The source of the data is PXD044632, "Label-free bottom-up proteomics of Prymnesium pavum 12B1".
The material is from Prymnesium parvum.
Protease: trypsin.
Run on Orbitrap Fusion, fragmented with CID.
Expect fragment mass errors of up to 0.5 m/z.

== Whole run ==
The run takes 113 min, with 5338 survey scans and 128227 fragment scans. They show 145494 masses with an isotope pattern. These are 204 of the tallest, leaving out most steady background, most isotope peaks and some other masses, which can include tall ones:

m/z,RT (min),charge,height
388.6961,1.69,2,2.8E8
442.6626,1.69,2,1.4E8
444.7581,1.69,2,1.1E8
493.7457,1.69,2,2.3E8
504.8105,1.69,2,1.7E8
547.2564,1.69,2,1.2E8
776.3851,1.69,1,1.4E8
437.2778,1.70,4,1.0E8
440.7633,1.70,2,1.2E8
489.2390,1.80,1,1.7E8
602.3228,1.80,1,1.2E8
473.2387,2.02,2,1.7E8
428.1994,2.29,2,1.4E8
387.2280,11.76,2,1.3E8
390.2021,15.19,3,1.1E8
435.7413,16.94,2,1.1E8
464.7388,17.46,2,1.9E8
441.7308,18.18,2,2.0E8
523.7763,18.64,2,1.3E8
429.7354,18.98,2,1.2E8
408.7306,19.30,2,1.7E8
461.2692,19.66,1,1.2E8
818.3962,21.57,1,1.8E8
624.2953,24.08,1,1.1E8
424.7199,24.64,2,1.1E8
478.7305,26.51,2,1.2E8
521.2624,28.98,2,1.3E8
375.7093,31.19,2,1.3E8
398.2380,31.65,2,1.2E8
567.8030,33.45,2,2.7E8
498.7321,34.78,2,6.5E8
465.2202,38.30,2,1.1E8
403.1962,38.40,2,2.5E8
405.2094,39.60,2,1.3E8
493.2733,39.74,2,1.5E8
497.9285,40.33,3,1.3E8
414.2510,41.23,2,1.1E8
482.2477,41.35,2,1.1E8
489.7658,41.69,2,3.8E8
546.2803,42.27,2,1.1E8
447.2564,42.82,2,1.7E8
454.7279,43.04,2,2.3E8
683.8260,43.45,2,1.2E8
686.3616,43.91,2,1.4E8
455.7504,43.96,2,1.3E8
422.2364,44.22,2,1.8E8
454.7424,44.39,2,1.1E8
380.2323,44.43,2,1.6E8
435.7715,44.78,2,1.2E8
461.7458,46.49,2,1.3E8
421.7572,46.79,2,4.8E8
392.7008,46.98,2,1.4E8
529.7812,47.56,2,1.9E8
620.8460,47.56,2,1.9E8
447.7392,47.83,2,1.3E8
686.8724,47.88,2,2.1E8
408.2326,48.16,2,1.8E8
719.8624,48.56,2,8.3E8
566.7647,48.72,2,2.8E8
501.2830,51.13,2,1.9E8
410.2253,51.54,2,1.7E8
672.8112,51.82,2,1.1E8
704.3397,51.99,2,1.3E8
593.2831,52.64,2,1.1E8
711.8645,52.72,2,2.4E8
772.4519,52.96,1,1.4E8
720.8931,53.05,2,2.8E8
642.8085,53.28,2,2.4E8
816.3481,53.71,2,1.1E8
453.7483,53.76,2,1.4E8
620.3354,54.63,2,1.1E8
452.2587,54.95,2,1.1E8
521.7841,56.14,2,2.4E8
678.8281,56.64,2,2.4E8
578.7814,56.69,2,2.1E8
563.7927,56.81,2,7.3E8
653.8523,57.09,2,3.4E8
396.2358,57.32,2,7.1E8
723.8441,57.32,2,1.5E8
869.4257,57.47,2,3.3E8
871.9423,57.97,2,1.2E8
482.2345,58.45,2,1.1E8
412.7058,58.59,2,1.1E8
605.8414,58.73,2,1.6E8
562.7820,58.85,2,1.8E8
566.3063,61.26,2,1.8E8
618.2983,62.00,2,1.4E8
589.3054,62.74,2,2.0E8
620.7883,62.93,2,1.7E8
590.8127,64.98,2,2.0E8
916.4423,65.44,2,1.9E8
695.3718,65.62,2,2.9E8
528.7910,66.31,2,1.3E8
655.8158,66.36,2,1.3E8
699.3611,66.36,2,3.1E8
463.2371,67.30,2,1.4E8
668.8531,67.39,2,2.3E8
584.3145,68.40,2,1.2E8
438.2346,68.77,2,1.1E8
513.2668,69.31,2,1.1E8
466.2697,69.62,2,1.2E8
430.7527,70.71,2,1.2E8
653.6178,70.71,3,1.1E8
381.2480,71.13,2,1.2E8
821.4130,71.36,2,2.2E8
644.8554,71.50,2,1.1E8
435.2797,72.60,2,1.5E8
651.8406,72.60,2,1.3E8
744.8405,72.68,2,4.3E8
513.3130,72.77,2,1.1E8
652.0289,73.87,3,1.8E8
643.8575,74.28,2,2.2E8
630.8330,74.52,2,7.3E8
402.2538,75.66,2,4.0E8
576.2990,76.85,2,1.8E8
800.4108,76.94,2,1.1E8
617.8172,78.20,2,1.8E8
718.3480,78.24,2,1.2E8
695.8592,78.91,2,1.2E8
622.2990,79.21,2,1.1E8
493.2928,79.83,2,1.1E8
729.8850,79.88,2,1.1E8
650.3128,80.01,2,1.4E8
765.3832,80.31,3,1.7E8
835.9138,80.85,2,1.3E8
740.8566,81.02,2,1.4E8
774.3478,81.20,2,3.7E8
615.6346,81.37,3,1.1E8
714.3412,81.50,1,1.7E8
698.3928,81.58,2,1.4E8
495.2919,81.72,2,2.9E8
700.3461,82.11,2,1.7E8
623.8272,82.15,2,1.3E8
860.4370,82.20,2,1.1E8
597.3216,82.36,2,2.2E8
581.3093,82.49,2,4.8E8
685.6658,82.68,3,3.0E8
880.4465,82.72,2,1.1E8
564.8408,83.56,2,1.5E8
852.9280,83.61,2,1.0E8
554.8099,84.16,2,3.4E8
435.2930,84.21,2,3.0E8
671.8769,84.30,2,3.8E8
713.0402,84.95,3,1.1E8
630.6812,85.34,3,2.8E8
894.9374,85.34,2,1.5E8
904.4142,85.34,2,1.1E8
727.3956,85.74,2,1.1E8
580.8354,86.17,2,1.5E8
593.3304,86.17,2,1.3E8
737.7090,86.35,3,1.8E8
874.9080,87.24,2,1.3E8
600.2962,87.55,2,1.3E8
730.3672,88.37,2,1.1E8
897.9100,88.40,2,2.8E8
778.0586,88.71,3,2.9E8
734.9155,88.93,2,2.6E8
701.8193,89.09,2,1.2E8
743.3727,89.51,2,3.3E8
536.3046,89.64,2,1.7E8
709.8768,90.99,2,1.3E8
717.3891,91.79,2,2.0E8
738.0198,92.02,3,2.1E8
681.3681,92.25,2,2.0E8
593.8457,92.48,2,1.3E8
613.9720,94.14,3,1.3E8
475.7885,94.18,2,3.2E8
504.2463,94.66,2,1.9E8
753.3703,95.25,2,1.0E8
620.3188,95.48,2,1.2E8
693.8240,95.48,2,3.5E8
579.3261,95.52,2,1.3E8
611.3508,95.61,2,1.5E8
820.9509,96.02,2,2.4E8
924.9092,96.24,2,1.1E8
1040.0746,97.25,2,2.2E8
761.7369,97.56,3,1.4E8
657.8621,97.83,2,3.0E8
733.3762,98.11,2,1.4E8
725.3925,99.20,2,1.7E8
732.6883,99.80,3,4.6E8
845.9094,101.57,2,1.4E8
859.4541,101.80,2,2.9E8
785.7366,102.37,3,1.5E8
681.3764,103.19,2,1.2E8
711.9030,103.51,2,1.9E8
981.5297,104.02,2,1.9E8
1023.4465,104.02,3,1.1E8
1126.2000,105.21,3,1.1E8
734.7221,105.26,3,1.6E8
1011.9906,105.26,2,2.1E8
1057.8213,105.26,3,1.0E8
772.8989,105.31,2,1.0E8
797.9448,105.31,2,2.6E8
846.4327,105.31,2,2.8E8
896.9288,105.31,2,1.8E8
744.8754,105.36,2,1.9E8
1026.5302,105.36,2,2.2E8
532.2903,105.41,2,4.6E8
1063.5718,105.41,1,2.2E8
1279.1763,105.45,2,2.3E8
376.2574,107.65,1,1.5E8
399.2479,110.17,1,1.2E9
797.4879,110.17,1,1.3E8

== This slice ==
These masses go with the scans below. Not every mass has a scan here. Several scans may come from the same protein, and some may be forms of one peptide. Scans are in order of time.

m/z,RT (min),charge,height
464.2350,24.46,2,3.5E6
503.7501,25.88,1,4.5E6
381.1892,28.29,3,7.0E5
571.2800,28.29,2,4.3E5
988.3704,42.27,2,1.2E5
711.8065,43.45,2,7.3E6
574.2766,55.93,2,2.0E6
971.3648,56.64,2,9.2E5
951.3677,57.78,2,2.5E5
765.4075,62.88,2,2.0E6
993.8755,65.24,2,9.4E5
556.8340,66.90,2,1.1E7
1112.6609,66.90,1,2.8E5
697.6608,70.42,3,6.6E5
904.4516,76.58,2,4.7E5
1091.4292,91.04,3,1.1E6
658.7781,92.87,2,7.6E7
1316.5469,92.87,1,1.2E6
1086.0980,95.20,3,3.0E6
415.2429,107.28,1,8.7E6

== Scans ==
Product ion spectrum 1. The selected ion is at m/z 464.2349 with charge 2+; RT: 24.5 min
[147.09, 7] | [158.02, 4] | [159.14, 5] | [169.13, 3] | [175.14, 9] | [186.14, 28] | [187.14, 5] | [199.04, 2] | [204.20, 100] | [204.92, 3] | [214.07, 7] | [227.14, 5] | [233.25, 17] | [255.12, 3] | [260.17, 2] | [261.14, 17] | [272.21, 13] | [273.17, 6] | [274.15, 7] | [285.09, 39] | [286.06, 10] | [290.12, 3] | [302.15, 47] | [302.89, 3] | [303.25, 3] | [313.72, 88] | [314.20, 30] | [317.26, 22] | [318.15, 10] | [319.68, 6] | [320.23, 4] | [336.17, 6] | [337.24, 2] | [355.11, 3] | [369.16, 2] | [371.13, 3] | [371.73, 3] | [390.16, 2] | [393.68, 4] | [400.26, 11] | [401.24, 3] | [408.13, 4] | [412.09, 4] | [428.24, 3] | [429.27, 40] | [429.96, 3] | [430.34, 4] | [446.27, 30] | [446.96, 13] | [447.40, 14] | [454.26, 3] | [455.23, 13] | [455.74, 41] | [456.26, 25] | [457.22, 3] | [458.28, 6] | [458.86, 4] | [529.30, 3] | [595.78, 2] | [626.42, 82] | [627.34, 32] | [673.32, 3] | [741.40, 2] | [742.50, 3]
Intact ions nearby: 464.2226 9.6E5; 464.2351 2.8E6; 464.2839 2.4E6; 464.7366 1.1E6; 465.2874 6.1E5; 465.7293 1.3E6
Identified fragments:
* 175.14 = y1 +R
* 272.21 = y2 +P
* 400.26 = y3 +K
* 529.30 = y4 +E
* 626.42 = y5 +P
* 313.72 = y5++
* 741.40 = y6 +D
* 302.15 = b2 +WD
* 274.15 = a2
* 455.23 = parent-H2O++
* 401.24 = y3 13C
* 627.34 = y5 13C
Best hit: WDPEKPR, probability 0.99
Source protein: Uncharacterized protein (AB1Y20_022078, A0AB34JF42)

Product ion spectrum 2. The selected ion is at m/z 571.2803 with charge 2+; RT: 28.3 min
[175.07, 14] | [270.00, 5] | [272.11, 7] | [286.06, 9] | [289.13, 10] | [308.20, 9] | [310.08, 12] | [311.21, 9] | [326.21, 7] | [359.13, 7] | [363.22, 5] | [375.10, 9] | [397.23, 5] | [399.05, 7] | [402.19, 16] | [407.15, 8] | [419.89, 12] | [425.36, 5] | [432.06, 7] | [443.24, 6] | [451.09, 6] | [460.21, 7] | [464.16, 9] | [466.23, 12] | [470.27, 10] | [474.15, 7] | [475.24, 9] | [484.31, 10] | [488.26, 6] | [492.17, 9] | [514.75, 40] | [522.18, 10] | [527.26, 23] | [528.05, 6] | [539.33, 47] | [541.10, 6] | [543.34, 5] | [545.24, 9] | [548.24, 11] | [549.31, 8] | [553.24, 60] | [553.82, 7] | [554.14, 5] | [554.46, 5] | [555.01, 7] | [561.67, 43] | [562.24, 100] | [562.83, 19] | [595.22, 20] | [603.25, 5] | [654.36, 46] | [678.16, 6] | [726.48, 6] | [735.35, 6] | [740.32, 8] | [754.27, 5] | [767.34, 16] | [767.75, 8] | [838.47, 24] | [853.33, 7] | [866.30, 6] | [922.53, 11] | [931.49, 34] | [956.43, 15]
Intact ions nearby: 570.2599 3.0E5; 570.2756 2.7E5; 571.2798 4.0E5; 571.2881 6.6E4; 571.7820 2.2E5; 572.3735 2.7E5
Identified fragments:
* 289.13 = y2 +NR
* 402.19 = y3 +L
* 539.33 = y4 +H
* 654.36 = y5 +D
* 767.34 = y6 +L
* 838.47 = y7 +A
* 419.89 = y7++
* 375.10 = b4
* 488.26 = b5 +L
* 603.25 = b6 +D
* 740.32 = b7 +H
* 853.33 = b8 +L
* 272.11 = y2-NH3
* 522.18 = y4-NH3
* 286.06 = b3-H2O
* 470.27 = b5-H2O
* 460.21 = a5
* 175.07 = b2 or y1
* 475.24 = y8-H2O++ or b9-H2O++
* 484.31 = y8++ or b9++
* 562.24 = parent-H2O++
Best hit: SSEALDHLNR, probability 0.99
Source protein: CCR4-NOT transcription complex subunit 10 (AB1Y20_020753, A0AB34JYC3)

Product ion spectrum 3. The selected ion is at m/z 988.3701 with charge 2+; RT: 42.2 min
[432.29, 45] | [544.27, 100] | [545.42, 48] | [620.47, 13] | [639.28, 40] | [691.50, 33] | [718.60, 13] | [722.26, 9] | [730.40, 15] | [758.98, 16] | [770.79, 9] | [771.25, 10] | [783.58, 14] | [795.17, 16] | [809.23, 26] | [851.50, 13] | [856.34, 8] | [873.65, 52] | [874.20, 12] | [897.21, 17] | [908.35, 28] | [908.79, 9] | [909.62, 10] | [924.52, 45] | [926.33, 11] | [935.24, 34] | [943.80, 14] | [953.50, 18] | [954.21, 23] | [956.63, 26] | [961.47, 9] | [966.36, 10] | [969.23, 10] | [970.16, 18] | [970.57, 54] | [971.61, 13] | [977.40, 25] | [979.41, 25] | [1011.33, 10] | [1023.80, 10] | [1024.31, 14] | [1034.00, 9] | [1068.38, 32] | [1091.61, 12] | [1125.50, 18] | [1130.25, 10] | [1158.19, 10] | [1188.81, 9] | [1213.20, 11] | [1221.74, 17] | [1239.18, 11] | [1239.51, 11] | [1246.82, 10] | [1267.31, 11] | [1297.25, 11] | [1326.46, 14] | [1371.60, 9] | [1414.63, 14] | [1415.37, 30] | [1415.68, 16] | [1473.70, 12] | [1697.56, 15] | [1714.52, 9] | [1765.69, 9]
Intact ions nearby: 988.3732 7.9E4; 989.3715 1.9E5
Identified fragments:
* 544.27 = y5
* 691.50 = y6 +F
* 851.50 = y7 +C(cam)
* 908.35 = y8 +G
* 1239.51 = y11 +DTN(deam)
* 620.47 = y11++
* 1326.46 = y12 +S
* 1473.70 = y13 +M(ox)
* 874.20 = y16++ +EGS
* 953.50 = b9
* 1068.38 = b10 +N(deam)
* 1125.50 = b11 +G
* 1714.52 = b16
* 935.24 = b9-H2O
* 1267.31 = b12-H2O
* 1414.63 = b13-H2O
* 1697.56 = b16-NH3
* 979.41 = parent-H2O++
* 545.42 = y5 13C
Best hit: NDEGSM(ox)SDTN(deam)GC(cam)FPGQSR, probability 0.98
Source protein: Uncharacterized protein (AB1Y20_022078, A0AB34JF42)

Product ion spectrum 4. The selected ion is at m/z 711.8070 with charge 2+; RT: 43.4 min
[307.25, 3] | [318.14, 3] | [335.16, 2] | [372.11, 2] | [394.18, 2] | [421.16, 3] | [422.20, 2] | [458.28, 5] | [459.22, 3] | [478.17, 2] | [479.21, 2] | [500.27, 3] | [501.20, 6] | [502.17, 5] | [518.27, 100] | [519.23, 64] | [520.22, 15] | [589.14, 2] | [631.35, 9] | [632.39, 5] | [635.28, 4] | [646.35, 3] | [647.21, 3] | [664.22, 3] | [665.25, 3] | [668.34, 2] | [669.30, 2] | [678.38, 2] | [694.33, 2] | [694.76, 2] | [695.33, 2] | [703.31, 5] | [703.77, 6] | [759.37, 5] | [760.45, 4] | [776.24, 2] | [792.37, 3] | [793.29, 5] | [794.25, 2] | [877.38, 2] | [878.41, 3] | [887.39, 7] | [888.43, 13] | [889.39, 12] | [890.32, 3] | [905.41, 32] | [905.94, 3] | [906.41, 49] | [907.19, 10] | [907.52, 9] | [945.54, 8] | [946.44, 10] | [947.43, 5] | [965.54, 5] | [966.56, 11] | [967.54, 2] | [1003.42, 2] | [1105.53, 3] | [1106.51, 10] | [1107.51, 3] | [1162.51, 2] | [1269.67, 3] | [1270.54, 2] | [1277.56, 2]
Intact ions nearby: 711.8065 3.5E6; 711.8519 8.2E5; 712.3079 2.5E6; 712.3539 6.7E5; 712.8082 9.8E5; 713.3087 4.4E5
Identified fragments:
* 307.25 = y2 +C(cam)K
* 421.16 = y3 +N
* 518.27 = y4 +P
* 631.35 = y5 +I
* 759.37 = y6 +Q
* 888.43 = y7 +E
* 945.54 = y8 +G
* 1105.53 = y9 +C(cam)
* 318.14 = b3 +GPY
* 478.17 = b4 +C(cam)
* 664.22 = b6 +GE
* 792.37 = b7 +Q
* 905.41 = b8 +I
* 500.27 = y4-H2O
* 501.20 = y4-NH3
* 646.35 = b6-H2O
* 887.39 = b8-H2O
Best hit: GPYC(cam)GEQIPNC(cam)K, probability 0.99
Source protein: Uncharacterized protein (AB1Y20_012483, A0AB34ILI4)

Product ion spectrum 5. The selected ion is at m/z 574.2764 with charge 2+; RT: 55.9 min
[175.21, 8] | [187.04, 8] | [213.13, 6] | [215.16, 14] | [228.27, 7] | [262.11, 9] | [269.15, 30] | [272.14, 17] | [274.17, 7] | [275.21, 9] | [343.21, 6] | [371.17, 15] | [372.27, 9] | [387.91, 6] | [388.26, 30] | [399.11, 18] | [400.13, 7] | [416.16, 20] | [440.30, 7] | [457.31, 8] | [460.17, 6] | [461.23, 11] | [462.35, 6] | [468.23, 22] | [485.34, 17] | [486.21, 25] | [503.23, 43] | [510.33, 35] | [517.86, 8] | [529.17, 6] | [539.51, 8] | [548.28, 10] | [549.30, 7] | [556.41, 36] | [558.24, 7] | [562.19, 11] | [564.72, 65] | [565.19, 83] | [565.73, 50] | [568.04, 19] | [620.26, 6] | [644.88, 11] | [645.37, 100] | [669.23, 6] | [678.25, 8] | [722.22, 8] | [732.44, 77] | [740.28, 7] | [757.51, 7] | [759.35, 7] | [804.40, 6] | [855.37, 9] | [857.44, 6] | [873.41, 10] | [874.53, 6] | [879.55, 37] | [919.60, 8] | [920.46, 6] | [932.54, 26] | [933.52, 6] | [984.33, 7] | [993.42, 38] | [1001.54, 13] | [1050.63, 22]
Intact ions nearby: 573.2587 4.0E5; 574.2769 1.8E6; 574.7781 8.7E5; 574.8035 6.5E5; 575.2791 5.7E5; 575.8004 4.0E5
Identified fragments:
* 275.21 = y2 +QK
* 461.23 = y3 +W
* 548.28 = y4 +S
* 645.37 = y5 +P
* 732.44 = y6 +S
* 879.55 = y7 +F
* 440.30 = y7++
* 993.42 = y8 +N
* 1050.63 = y9 +G
* 269.15 = b3 +PGN
* 416.16 = b4 +F
* 503.23 = b5 +S
* 873.41 = b8 +PSW
* 1001.54 = b9 +Q
* 399.11 = b4-NH3
* 485.34 = b5-H2O
* 486.21 = b5-NH3
* 669.23 = b7-H2O
* 855.37 = b8-H2O
* 984.33 = b9-NH3
* 388.26 = a4
* 565.19 = parent-H2O++
* 400.13 = b4-NH3 13C
* 874.53 = b8 13C
Best hit: PGNFSPSWQK, probability 0.99
Source protein: Uncharacterized protein (AB1Y20_022078, A0AB34JF42)

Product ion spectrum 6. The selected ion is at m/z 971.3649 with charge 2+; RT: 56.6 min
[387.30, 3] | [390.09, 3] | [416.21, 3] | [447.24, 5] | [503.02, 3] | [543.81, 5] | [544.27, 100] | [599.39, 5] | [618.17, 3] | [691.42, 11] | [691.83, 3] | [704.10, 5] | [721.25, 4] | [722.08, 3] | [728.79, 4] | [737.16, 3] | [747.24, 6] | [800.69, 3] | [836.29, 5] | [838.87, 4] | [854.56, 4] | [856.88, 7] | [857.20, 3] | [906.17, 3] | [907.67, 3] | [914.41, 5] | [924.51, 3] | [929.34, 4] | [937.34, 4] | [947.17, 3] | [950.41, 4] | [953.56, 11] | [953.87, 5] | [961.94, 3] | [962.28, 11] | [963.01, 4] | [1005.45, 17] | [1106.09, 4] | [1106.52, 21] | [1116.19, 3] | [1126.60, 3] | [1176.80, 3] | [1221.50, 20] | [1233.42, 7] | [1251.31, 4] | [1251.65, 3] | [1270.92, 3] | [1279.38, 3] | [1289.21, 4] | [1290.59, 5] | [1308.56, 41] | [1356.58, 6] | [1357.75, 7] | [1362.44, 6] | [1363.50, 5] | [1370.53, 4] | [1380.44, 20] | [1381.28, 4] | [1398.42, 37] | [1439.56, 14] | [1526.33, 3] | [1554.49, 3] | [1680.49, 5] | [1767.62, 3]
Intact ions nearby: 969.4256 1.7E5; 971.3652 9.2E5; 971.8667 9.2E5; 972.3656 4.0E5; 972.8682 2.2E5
Against scan 3, the neutral mass is about 34.01 Da lighter. Recurring here: scan 3's y5 and y6. Moved by the same mass, divided by the ion's charge: scan 3's b16 to 1680.49, y13 to 1439.56, y16++ to 856.88.
Identified fragments:
* 390.09 = y3 +QSR
* 447.24 = y4 +G
* 544.27 = y5 +P
* 691.42 = y6 +F
* 1005.45 = y9 +N(-nh3)GC(cam)
* 1106.52 = y10 +T
* 1221.50 = y11 +D
* 1308.56 = y12 +S
* 1439.56 = y13 +M
* 856.88 = y16++ +EGS
* 914.41 = y17++ +D
* 416.21 = b4
* 721.25 = b7 +SMS
* 836.29 = b8 +D
* 937.34 = b9 +T
* 1251.31 = b12 +N(-nh3)GC(cam)
* 1398.42 = b13 +F
* 1680.49 = b16 +PGQ
* 1767.62 = b17 +S
* 1290.59 = y12-H2O
* 1233.42 = b12-H2O
* 1380.44 = b13-H2O
* 1370.53 = a13
* 962.28 = parent-H2O++
* 1381.28 = b13-H2O 13C
Best hit: NDEGSMSDTN(-nh3)GC(cam)FPGQSR, probability 0.75
Source protein: Uncharacterized protein (AB1Y20_022078, A0AB34JF42), if the peptide is right

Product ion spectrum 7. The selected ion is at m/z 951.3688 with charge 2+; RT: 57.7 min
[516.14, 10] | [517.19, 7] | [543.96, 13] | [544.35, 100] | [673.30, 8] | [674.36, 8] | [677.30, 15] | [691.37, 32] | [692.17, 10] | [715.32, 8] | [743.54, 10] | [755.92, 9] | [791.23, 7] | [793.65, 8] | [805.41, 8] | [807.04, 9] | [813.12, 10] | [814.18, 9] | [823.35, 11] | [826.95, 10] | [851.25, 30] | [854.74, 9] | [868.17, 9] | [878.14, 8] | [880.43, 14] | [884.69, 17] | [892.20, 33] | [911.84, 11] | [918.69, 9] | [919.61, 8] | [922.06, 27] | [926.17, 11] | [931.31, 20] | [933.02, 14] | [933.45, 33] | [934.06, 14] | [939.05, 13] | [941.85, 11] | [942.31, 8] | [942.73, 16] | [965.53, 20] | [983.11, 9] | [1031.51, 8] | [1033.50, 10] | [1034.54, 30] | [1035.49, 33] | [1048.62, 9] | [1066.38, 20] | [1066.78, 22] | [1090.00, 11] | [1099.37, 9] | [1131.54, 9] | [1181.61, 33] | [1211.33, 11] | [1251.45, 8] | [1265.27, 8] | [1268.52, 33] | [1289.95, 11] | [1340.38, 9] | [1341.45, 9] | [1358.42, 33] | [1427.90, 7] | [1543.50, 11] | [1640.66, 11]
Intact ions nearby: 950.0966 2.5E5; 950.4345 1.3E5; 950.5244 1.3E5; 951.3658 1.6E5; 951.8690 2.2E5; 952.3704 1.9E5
Against scan 3, this peptide measures about 74.00 Da lighter. Shared peaks include scan 3's y5 and y6. Shifted by that mass: that scan's b16 to 1640.66.
Identified fragments:
* 544.35 = y5
* 691.37 = y6 +F
* 851.25 = y8 +GC
* 965.53 = y9 +N
* 1066.38 = y10 +T
* 1181.61 = y11 +D
* 1268.52 = y12 +S
* 1543.50 = y15 +GSM
* 1211.33 = b12
* 1358.42 = b13 +F
* 1640.66 = b16 +PGQ
* 673.30 = y6-H2O
* 1251.45 = y12-NH3
* 1033.50 = b10-H2O
* 1340.38 = b13-H2O
* 1341.45 = b13-NH3
* 942.31 = parent-H2O++
* 692.17 = y6 13C
Best hit: NDEGSMSDTNGCFPGQSR, probability 0.99
Source protein: Uncharacterized protein (AB1Y20_022078, A0AB34JF42)

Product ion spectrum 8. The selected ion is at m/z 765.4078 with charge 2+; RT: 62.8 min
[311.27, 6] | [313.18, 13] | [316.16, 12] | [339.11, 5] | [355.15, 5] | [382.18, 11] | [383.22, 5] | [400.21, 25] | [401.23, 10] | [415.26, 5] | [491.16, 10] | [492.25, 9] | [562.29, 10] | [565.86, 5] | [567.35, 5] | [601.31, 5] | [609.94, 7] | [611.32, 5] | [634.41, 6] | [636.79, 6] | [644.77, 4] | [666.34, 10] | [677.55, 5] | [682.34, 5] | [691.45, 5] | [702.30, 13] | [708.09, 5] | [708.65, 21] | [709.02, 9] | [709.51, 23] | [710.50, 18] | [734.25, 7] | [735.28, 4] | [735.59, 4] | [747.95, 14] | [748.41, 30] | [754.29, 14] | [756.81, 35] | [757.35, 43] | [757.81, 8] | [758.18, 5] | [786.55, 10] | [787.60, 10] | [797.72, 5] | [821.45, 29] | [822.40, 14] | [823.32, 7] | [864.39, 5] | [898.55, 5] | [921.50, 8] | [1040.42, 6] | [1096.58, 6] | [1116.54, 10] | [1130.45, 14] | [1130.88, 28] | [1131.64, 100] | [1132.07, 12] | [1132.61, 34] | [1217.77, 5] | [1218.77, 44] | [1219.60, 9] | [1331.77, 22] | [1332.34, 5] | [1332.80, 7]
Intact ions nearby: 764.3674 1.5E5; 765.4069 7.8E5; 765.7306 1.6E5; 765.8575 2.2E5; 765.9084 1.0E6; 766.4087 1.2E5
Identified fragments:
* 491.16 = y5
* 562.29 = y6 +A
* 734.25 = y8 +TA
* 821.45 = y9 +S
* 1130.45 = y12 +PLV
* 565.86 = y12++
* 1217.77 = y13 +S
* 666.34 = y14++ +L
* 313.18 = b3 +AQL
* 400.21 = b4 +S
* 709.51 = b7 +PLV
* 1096.58 = b12
* 316.16 = y3-NH3
* 382.18 = b4-H2O
* 691.45 = b7-H2O
* 756.81 = parent-H2O++
* 757.35 = parent-NH3++
* 822.40 = y9 13C
Best hit: AQLSPLVSTAAGTGEK, probability 0.99
Source protein: CCR4-NOT transcription complex subunit 10 (AB1Y20_020753, A0AB34JYC3)

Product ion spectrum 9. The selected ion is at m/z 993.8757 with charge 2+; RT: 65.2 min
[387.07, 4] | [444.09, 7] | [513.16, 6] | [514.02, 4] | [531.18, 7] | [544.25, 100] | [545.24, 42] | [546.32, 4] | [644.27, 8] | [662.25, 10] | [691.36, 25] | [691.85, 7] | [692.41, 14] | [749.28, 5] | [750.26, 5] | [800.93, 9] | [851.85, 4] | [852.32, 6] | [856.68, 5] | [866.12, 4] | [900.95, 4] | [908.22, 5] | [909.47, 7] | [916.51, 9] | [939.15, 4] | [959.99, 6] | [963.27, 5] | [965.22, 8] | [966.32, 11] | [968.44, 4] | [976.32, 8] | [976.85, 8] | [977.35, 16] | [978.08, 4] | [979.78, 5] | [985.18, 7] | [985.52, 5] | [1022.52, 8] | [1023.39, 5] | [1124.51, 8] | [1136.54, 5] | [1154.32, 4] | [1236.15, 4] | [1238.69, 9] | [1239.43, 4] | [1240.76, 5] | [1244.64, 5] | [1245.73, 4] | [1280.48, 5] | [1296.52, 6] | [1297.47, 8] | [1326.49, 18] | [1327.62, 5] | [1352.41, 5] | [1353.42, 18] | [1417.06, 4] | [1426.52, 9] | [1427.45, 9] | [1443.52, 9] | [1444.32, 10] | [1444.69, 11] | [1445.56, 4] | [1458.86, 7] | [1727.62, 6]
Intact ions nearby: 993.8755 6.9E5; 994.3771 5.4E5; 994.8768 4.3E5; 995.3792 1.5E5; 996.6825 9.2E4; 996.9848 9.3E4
Compared with scan 7, this peptide measures about 85.01 Da heavier. The peaks in common include that scan's y5 and y6. Moved by the same mass: that scan's b12 to 1296.52, b13 to 1443.52.
Identified fragments:
* 544.25 = y5
* 691.36 = y6 +F
* 1022.52 = y9 +NGC(cam)
* 1238.69 = y11 +DT
* 800.93 = y15++
* 387.07 = b3 +(fo)-NDE
* 444.09 = b4 +G
* 531.18 = b5 +S
* 662.25 = b6 +M
* 749.28 = b7 +S
* 965.22 = b9 +DT
* 1136.54 = b11 +NG
* 1296.52 = b12 +C(cam)
* 1443.52 = b13 +F
* 513.16 = b5-H2O
* 644.27 = b6-H2O
* 1426.52 = b13-NH3
* 545.24 = y5 13C
* 1023.39 = y9 13C
* 1427.45 = b13-NH3 13C
Best hit: (fo)-NDEGSMSDTNGC(cam)FPGQSR, probability 0.90
Source protein: Uncharacterized protein (AB1Y20_022078, A0AB34JF42)

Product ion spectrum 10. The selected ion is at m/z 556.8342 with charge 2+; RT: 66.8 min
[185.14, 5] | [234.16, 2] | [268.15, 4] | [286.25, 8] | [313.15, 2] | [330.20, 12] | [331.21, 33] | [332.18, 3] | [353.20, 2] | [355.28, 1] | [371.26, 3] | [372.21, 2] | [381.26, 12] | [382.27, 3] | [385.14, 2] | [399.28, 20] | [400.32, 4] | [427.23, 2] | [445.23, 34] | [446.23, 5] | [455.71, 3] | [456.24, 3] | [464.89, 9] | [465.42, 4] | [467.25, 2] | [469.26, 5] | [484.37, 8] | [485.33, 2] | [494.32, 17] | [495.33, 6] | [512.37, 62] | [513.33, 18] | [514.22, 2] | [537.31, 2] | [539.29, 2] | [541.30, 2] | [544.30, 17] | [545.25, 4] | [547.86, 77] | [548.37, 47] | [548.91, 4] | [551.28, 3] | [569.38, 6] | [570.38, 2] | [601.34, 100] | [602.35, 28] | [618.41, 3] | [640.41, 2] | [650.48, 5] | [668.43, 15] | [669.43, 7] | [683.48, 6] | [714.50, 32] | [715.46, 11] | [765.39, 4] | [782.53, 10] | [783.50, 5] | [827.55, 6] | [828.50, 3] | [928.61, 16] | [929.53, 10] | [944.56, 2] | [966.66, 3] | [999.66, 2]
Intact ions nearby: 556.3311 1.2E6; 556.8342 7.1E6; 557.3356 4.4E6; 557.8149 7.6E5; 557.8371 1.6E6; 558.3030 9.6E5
Identified fragments:
* 234.16 = y2 +SK
* 331.21 = y3 +P
* 445.23 = y4 +N
* 544.30 = y5 +V
* 601.34 = y6 +G
* 714.50 = y7 +L
* 827.55 = y8 +L
* 928.61 = y9 +T
* 464.89 = y9++
* 185.14 = b2 +IA
* 286.25 = b3 +T
* 399.28 = b4 +L
* 512.37 = b5 +L
* 569.38 = b6 +G
* 668.43 = b7 +V
* 782.53 = b8 +N
* 966.66 = b10 +PS
* 268.15 = b3-H2O
* 381.26 = b4-H2O
* 494.32 = b5-H2O
* 551.28 = b6-H2O
* 650.48 = b7-H2O
* 765.39 = b8-NH3
* 371.26 = a4
* 484.37 = a5
* 547.86 = parent-H2O++
* 400.32 = b4 13C
* 446.23 = y4 13C
* 495.33 = b5-H2O 13C
* 513.33 = b5 13C
* 545.25 = y5 13C
* 570.38 = b6 13C
* 602.35 = y6 13C
* 669.43 = b7 13C
* 715.46 = y7 13C
* 783.50 = b8 13C
* 828.50 = y8 13C
* 929.53 = y9 13C
Best hit: IATLLGVNPSK, probability 0.99
Source protein: Uncharacterized protein (AB1Y20_012483, A0AB34ILI4)

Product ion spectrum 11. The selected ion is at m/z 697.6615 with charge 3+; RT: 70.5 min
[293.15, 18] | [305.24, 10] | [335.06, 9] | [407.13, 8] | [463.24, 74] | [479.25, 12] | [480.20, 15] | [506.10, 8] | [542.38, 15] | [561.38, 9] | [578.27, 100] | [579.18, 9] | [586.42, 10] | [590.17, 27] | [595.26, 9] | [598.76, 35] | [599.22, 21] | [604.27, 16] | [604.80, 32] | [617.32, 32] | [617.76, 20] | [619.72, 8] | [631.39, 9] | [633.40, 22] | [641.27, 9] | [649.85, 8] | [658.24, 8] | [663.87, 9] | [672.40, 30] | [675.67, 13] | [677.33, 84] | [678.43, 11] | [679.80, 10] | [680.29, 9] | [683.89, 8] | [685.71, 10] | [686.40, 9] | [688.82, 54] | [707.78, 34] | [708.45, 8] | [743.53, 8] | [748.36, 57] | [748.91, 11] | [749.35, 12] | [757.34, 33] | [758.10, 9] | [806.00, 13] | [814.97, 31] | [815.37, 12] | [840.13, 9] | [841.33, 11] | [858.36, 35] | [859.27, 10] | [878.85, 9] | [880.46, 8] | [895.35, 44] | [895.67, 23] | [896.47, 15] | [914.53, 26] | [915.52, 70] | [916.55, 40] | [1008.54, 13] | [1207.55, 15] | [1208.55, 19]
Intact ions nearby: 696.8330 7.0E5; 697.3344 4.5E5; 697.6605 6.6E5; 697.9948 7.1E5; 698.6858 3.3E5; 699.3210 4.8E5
Identified fragments:
* 335.06 = y2 +C(cam)R
* 463.24 = y4 +GA
* 578.27 = y5 +D
* 677.33 = y6 +V
* 748.36 = y7 +A
* 895.35 = y8 +F
* 1008.54 = y9 +L
* 617.32 = y11++ +PQ
* 858.36 = b7
* 542.38 = b9++ +PQ
* 598.76 = b10++ +L
* 672.40 = b11++ +F
* 707.78 = b12++ +A
* 757.34 = b13++ +V
* 814.97 = b14++ +D
* 878.85 = b16++ +GA
* 806.00 = b14-H2O++
* 579.18 = y5 13C
* 678.43 = y6 13C
* 859.27 = b7 13C
Best hit: QVKDEEEPQLFAVDGAC(cam)R, probability 0.90
Source protein: Rieske domain-containing protein (AB1Y20_017551, A0AB34JMI4)

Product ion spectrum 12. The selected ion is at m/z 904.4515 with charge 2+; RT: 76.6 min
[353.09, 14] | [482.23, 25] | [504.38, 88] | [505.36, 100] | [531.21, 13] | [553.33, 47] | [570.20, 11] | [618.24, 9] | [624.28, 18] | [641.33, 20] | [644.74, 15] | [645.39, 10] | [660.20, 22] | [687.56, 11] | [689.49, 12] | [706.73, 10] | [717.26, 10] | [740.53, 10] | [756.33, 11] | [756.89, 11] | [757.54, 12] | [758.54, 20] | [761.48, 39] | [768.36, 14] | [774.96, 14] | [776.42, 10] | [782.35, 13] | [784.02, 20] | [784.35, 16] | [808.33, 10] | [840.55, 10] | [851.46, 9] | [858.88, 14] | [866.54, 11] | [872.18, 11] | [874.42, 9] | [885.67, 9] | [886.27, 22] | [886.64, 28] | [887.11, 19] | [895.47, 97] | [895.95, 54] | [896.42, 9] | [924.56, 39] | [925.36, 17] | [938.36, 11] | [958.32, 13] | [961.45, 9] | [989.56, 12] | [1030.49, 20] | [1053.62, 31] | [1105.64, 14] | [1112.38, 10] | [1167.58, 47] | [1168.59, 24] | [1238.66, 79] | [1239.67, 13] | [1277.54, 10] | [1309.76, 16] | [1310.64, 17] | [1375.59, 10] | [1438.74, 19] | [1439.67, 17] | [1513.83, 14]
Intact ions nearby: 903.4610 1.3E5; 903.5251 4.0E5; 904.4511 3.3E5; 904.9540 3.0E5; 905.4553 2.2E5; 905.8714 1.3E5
Identified fragments:
* 761.48 = y7
* 924.56 = y8 +Y
* 1167.58 = y10 +DQ
* 1238.66 = y11 +A
* 1309.76 = y12 +A
* 1438.74 = y13 +E
* 784.02 = y14++ +Q
* 840.55 = y15++ +I
* 570.20 = b5
* 641.33 = b6 +A
* 756.33 = b7 +D
* 1277.54 = b11
* 482.23 = b4-NH3
* 553.33 = b5-NH3
* 624.28 = b6-NH3
* 1030.49 = b9-NH3
* 895.47 = parent-H2O++
* 1168.59 = y10 13C
* 1239.67 = y11 13C
* 1439.67 = y13 13C
Best hit: QIQEAADQYTEGTILK, probability 0.99
Source protein: Uncharacterized protein (AB1Y20_012483, A0AB34ILI4)

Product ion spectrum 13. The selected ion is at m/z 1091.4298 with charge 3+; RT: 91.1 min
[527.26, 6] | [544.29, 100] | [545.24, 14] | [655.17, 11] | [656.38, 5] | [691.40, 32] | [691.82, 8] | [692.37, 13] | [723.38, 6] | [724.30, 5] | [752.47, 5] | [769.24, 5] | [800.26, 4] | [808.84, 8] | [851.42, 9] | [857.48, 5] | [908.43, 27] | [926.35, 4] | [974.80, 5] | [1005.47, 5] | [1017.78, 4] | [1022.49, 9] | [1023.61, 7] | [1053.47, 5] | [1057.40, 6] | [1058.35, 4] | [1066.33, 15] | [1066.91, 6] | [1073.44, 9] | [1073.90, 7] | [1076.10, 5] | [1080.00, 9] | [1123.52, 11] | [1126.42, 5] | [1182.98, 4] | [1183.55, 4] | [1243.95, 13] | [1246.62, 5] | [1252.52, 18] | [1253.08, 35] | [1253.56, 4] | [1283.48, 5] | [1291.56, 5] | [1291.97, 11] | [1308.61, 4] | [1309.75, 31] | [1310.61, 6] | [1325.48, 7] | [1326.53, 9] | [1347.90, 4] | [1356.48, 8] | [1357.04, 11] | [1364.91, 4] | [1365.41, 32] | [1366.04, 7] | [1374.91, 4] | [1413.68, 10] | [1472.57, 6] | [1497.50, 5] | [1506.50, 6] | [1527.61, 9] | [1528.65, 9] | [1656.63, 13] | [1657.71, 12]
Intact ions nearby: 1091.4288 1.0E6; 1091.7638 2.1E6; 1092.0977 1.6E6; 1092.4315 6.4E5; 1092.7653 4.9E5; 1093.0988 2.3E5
Against scan 3, the neutral mass is about 1296.54 Da heavier. Shared peaks include that scan's y5, y6, y7 and y8.
Identified fragments:
* 544.29 = y5
* 691.40 = y6 +F
* 851.42 = y7 +C(cam)
* 908.43 = y8 +G
* 1022.49 = y9 +N
* 1123.52 = y10 +T
* 1325.48 = y12 +SD
* 1472.57 = y13 +M(ox)
* 808.84 = y15++ +GS
* 1252.52 = y22++
* 1309.75 = y23++ +N
* 655.17 = b5
* 769.24 = b6 +N
* 1527.61 = b12
* 1656.63 = b13 +E
* 857.48 = b14++ +G
* 1182.98 = b20++
* 1291.97 = b22++ +GC(cam)
* 1365.41 = b23++ +F
* 1413.68 = b24++ +P
* 527.26 = y5-NH3
* 1005.47 = y9-NH3
* 1308.61 = y12-NH3
* 1066.33 = y19++ or b18-H2O++
* 1356.48 = b23-NH3++ or b23-H2O++
* 545.24 = y5 13C
* 1023.61 = y9 13C
* 1528.65 = b12 13C
* 1657.71 = b13 13C
Best hit: DYDNFNPFERNDEGSM(ox)SDTNGC(cam)FPGQSR, probability 0.99
Source protein: Uncharacterized protein (AB1Y20_022078, A0AB34JF42)

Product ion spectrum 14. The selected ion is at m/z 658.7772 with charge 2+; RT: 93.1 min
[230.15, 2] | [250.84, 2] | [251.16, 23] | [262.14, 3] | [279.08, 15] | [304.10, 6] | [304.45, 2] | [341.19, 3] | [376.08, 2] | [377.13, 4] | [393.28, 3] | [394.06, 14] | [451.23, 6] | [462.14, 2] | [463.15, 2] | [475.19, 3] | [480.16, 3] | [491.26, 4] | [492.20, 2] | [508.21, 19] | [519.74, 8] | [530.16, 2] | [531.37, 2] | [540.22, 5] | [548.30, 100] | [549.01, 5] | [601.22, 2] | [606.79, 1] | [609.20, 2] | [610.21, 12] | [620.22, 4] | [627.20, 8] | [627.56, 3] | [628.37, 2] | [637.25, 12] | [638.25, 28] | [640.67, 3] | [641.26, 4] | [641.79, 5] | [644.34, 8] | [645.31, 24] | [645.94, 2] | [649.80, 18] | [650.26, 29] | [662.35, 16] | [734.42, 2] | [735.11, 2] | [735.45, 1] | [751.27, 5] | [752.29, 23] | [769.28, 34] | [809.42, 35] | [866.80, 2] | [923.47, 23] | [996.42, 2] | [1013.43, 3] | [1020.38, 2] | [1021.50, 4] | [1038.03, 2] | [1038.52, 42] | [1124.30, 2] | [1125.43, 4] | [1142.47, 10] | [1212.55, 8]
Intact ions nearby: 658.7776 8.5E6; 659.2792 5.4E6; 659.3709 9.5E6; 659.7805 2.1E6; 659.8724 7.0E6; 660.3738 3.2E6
Identified fragments:
* 304.10 = y2 +ER
* 451.23 = y3 +F
* 548.30 = y4 +P
* 662.35 = y5 +N
* 809.42 = y6 +F
* 923.47 = y7 +N
* 1038.52 = y8 +D
* 519.74 = y8++
* 279.08 = b2 +DY
* 394.06 = b3 +D
* 508.21 = b4 +N
* 769.28 = b6 +FN
* 1013.43 = b8 +PF
* 1142.47 = b9 +E
* 644.34 = y5-H2O
* 645.31 = y5-NH3
* 1020.38 = y8-H2O
* 1021.50 = y8-NH3
* 376.08 = b3-H2O
* 377.13 = b3-NH3
* 491.26 = b4-NH3
* 637.25 = b5-H2O
* 638.25 = b5-NH3
* 751.27 = b6-H2O
* 752.29 = b6-NH3
* 996.42 = b8-NH3
* 1125.43 = b9-NH3
* 251.16 = a2
* 480.16 = a4
* 627.20 = a5
* 649.80 = parent-H2O++
Best hit: DYDNFNPFER, probability 0.99
Source protein: Uncharacterized protein (AB1Y20_022078, A0AB34JF42)

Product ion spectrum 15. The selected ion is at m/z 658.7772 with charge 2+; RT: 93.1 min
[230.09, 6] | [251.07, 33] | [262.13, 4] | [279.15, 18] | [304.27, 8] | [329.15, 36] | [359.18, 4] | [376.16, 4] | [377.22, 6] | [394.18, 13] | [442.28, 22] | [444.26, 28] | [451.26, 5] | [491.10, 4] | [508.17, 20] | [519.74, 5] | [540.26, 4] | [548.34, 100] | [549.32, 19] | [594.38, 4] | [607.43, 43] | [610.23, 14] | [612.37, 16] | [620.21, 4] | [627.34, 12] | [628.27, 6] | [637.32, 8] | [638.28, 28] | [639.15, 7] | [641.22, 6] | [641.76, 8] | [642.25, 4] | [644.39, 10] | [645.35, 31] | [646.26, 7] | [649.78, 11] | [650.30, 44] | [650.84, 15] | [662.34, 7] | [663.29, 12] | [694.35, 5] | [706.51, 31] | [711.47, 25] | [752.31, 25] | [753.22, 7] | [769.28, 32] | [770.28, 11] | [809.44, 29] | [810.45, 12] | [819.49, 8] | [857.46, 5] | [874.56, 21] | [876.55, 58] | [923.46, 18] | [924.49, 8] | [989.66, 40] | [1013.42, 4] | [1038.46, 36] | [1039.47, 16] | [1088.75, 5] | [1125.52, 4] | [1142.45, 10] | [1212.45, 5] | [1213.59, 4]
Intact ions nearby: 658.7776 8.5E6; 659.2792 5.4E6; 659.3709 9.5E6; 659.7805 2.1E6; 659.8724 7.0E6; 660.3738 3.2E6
The same precursor as scan 14 and at about the same time. The peaks in common include that scan's y2, y3, y4, y5, y6, y7, y8 and y8++.
Identified fragments:
* 304.27 = y2 +ER
* 451.26 = y3 +F
* 548.34 = y4 +P
* 662.34 = y5 +N
* 809.44 = y6 +F
* 923.46 = y7 +N
* 1038.46 = y8 +D
* 519.74 = y8++
* 279.15 = b2 +DY
* 394.18 = b3 +D
* 508.17 = b4 +N
* 769.28 = b6 +FN
* 1013.42 = b8 +PF
* 1142.45 = b9 +E
* 644.39 = y5-H2O
* 645.35 = y5-NH3
* 262.13 = b2-NH3
* 376.16 = b3-H2O
* 491.10 = b4-NH3
* 637.32 = b5-H2O
* 638.28 = b5-NH3
* 752.31 = b6-NH3
* 1125.52 = b9-NH3
* 251.07 = a2
* 649.78 = parent-H2O++
* 549.32 = y4 13C
* 639.15 = b5-NH3 13C
* 646.26 = y5-NH3 13C
* 753.22 = b6-NH3 13C
* 770.28 = b6 13C
* 810.45 = y6 13C
* 924.49 = y7 13C
* 1039.47 = y8 13C
Best hit: DYDNFNPFER, probability 0.99
Source protein: Uncharacterized protein (AB1Y20_022078, A0AB34JF42)

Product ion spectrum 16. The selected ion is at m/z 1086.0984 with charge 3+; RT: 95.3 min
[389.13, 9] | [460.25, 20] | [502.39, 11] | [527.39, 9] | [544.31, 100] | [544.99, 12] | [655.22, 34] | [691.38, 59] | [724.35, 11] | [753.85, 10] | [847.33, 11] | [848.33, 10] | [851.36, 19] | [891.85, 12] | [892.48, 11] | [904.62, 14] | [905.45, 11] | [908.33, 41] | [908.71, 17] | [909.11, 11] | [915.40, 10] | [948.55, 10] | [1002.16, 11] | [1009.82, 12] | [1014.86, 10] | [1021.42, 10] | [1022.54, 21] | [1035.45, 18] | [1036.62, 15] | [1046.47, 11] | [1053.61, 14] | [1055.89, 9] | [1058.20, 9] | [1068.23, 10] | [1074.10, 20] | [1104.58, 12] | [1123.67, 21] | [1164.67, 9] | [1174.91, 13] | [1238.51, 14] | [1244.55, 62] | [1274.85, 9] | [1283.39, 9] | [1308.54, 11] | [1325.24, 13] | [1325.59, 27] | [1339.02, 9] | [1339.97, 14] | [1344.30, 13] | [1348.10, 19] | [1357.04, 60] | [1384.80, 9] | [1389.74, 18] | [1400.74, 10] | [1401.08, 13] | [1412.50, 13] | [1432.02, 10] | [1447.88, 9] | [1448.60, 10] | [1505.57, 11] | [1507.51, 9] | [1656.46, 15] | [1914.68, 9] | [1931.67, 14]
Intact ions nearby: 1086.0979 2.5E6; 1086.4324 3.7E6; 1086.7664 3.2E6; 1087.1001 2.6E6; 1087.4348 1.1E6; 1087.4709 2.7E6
Compared with scan 13, this peptide measures about 15.99 Da lighter. The peaks in common include that scan's b13, y5, y6, y7, y8, y9, y10 and y12. Moved by the same mass, divided by the ion's charge: that scan's b20++ to 1174.91, b23++ to 1357.04, y22++ to 1244.55.
Identified fragments:
* 544.31 = y5
* 691.38 = y6 +F
* 851.36 = y7 +C(cam)
* 908.33 = y8 +G
* 1022.54 = y9 +N
* 1123.67 = y10 +T
* 1238.51 = y11 +D
* 1325.59 = y12 +S
* 1058.20 = y19++
* 1244.55 = y22++ +PFE
* 1432.02 = y25++ +NFN
* 655.22 = b5
* 1412.50 = b11
* 1656.46 = b13 +DE
* 1931.67 = b16 +GSM
* 1009.82 = b17++ +S
* 1174.91 = b20++ +DTN
* 1283.39 = b22++ +GC(cam)
* 1357.04 = b23++ +F
* 1308.54 = y12-NH3
* 891.85 = b15-H2O++
* 1348.10 = b23-H2O++
Best hit: DYDNFNPFERNDEGSMSDTNGC(cam)FPGQSR, probability 0.99
Source protein: Uncharacterized protein (AB1Y20_022078, A0AB34JF42)

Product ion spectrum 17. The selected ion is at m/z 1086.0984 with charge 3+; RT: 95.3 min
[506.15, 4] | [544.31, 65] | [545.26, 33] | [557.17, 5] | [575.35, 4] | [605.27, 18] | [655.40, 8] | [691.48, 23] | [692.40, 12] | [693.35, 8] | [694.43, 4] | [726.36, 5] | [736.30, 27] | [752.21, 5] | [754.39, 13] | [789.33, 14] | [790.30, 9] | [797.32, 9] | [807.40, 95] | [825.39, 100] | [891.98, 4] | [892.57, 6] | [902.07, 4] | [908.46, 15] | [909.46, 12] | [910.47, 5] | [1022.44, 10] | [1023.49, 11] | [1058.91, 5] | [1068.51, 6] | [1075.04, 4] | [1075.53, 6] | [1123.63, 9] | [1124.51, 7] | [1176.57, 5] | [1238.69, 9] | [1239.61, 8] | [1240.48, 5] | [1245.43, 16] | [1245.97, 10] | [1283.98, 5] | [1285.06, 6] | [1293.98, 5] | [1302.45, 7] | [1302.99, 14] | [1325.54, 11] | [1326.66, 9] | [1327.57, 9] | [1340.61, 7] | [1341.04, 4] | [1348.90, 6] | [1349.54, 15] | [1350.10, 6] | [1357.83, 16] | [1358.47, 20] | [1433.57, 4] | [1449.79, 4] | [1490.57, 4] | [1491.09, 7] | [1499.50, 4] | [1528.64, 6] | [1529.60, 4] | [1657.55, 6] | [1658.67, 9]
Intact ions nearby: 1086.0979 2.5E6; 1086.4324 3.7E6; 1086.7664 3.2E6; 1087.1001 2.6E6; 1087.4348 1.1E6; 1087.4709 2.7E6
The same precursor as scan 16 and at about the same time. Recurring here: that scan's b5, y5, y6, y8, y9, y10, y11 and y12.
Identified fragments:
* 544.31 = y5
* 691.48 = y6 +F
* 908.46 = y8 +GC(cam)
* 1022.44 = y9 +N
* 1123.63 = y10 +T
* 1238.69 = y11 +D
* 1325.54 = y12 +S
* 655.40 = b5
* 752.21 = b6-NH3
* 891.98 = b15-H2O++
* 692.40 = y6 13C
* 1239.61 = y11 13C
* 1326.66 = y12 13C
Best hit: DYDNFNPFERNDEGSMSDTNGC(cam)FPGQSR, probability 0.90
Source protein: Uncharacterized protein (AB1Y20_022078, A0AB34JF42)

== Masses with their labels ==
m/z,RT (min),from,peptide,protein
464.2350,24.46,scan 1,WDPEKPR,Uncharacterized protein (A0AB34JF42)
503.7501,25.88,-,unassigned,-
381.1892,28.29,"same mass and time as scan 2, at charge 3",SSEALDHLNR,CCR4-NOT transcription complex subunit 10 (A0AB34JYC3)
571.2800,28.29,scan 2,SSEALDHLNR,CCR4-NOT transcription complex subunit 10 (A0AB34JYC3)
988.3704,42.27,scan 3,NDEGSM(ox)SDTN(deam)GC(cam)FPGQSR,Uncharacterized protein (A0AB34JF42)
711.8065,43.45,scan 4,GPYC(cam)GEQIPNC(cam)K,Uncharacterized protein (A0AB34ILI4)
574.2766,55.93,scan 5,PGNFSPSWQK,Uncharacterized protein (A0AB34JF42)
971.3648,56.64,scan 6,NDEGSMSDTN(-nh3)GC(cam)FPGQSR (uncertain),"Uncharacterized protein (A0AB34JF42), if the peptide is right"
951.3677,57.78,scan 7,NDEGSMSDTNGCFPGQSR,Uncharacterized protein (A0AB34JF42)
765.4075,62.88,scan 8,AQLSPLVSTAAGTGEK,CCR4-NOT transcription complex subunit 10 (A0AB34JYC3)
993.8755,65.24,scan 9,(fo)-NDEGSMSDTNGC(cam)FPGQSR,Uncharacterized protein (A0AB34JF42)
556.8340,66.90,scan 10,IATLLGVNPSK,Uncharacterized protein (A0AB34ILI4)
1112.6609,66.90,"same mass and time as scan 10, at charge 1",IATLLGVNPSK,Uncharacterized protein (A0AB34ILI4)
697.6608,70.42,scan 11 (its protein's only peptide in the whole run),QVKDEEEPQLFAVDGAC(cam)R,Rieske domain-containing protein (A0AB34JMI4) (rests on one peptide)
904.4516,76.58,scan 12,QIQEAADQYTEGTILK,Uncharacterized protein (A0AB34ILI4)
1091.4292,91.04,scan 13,DYDNFNPFERNDEGSM(ox)SDTNGC(cam)FPGQSR,Uncharacterized protein (A0AB34JF42)
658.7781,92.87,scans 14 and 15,DYDNFNPFER,Uncharacterized protein (A0AB34JF42)
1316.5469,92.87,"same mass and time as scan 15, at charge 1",DYDNFNPFER,Uncharacterized protein (A0AB34JF42)
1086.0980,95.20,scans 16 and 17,DYDNFNPFERNDEGSMSDTNGC(cam)FPGQSR,Uncharacterized protein (A0AB34JF42)
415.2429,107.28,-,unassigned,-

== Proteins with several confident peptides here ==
- Scans 1, 3, 5, 7, 9, 13, 14, 15, 16 and 17: 5 peptides of Uncharacterized protein (AB1Y20_022078, A0AB34JF42). These scans cover residues 51-85 and 122-131 of its 137 residues. Scan 6 may belong here too.
- Scans 2 and 8: 2 peptides of CCR4-NOT transcription complex subunit 10 (AB1Y20_020753, A0AB34JYC3). These scans cover residues 398-413 and 558-567 of its 690 residues.
- Scans 4, 10 and 12: 3 peptides of Uncharacterized protein (AB1Y20_012483, A0AB34ILI4). These scans cover residues 107-122, 199-210 and 303-313 of its 437 residues.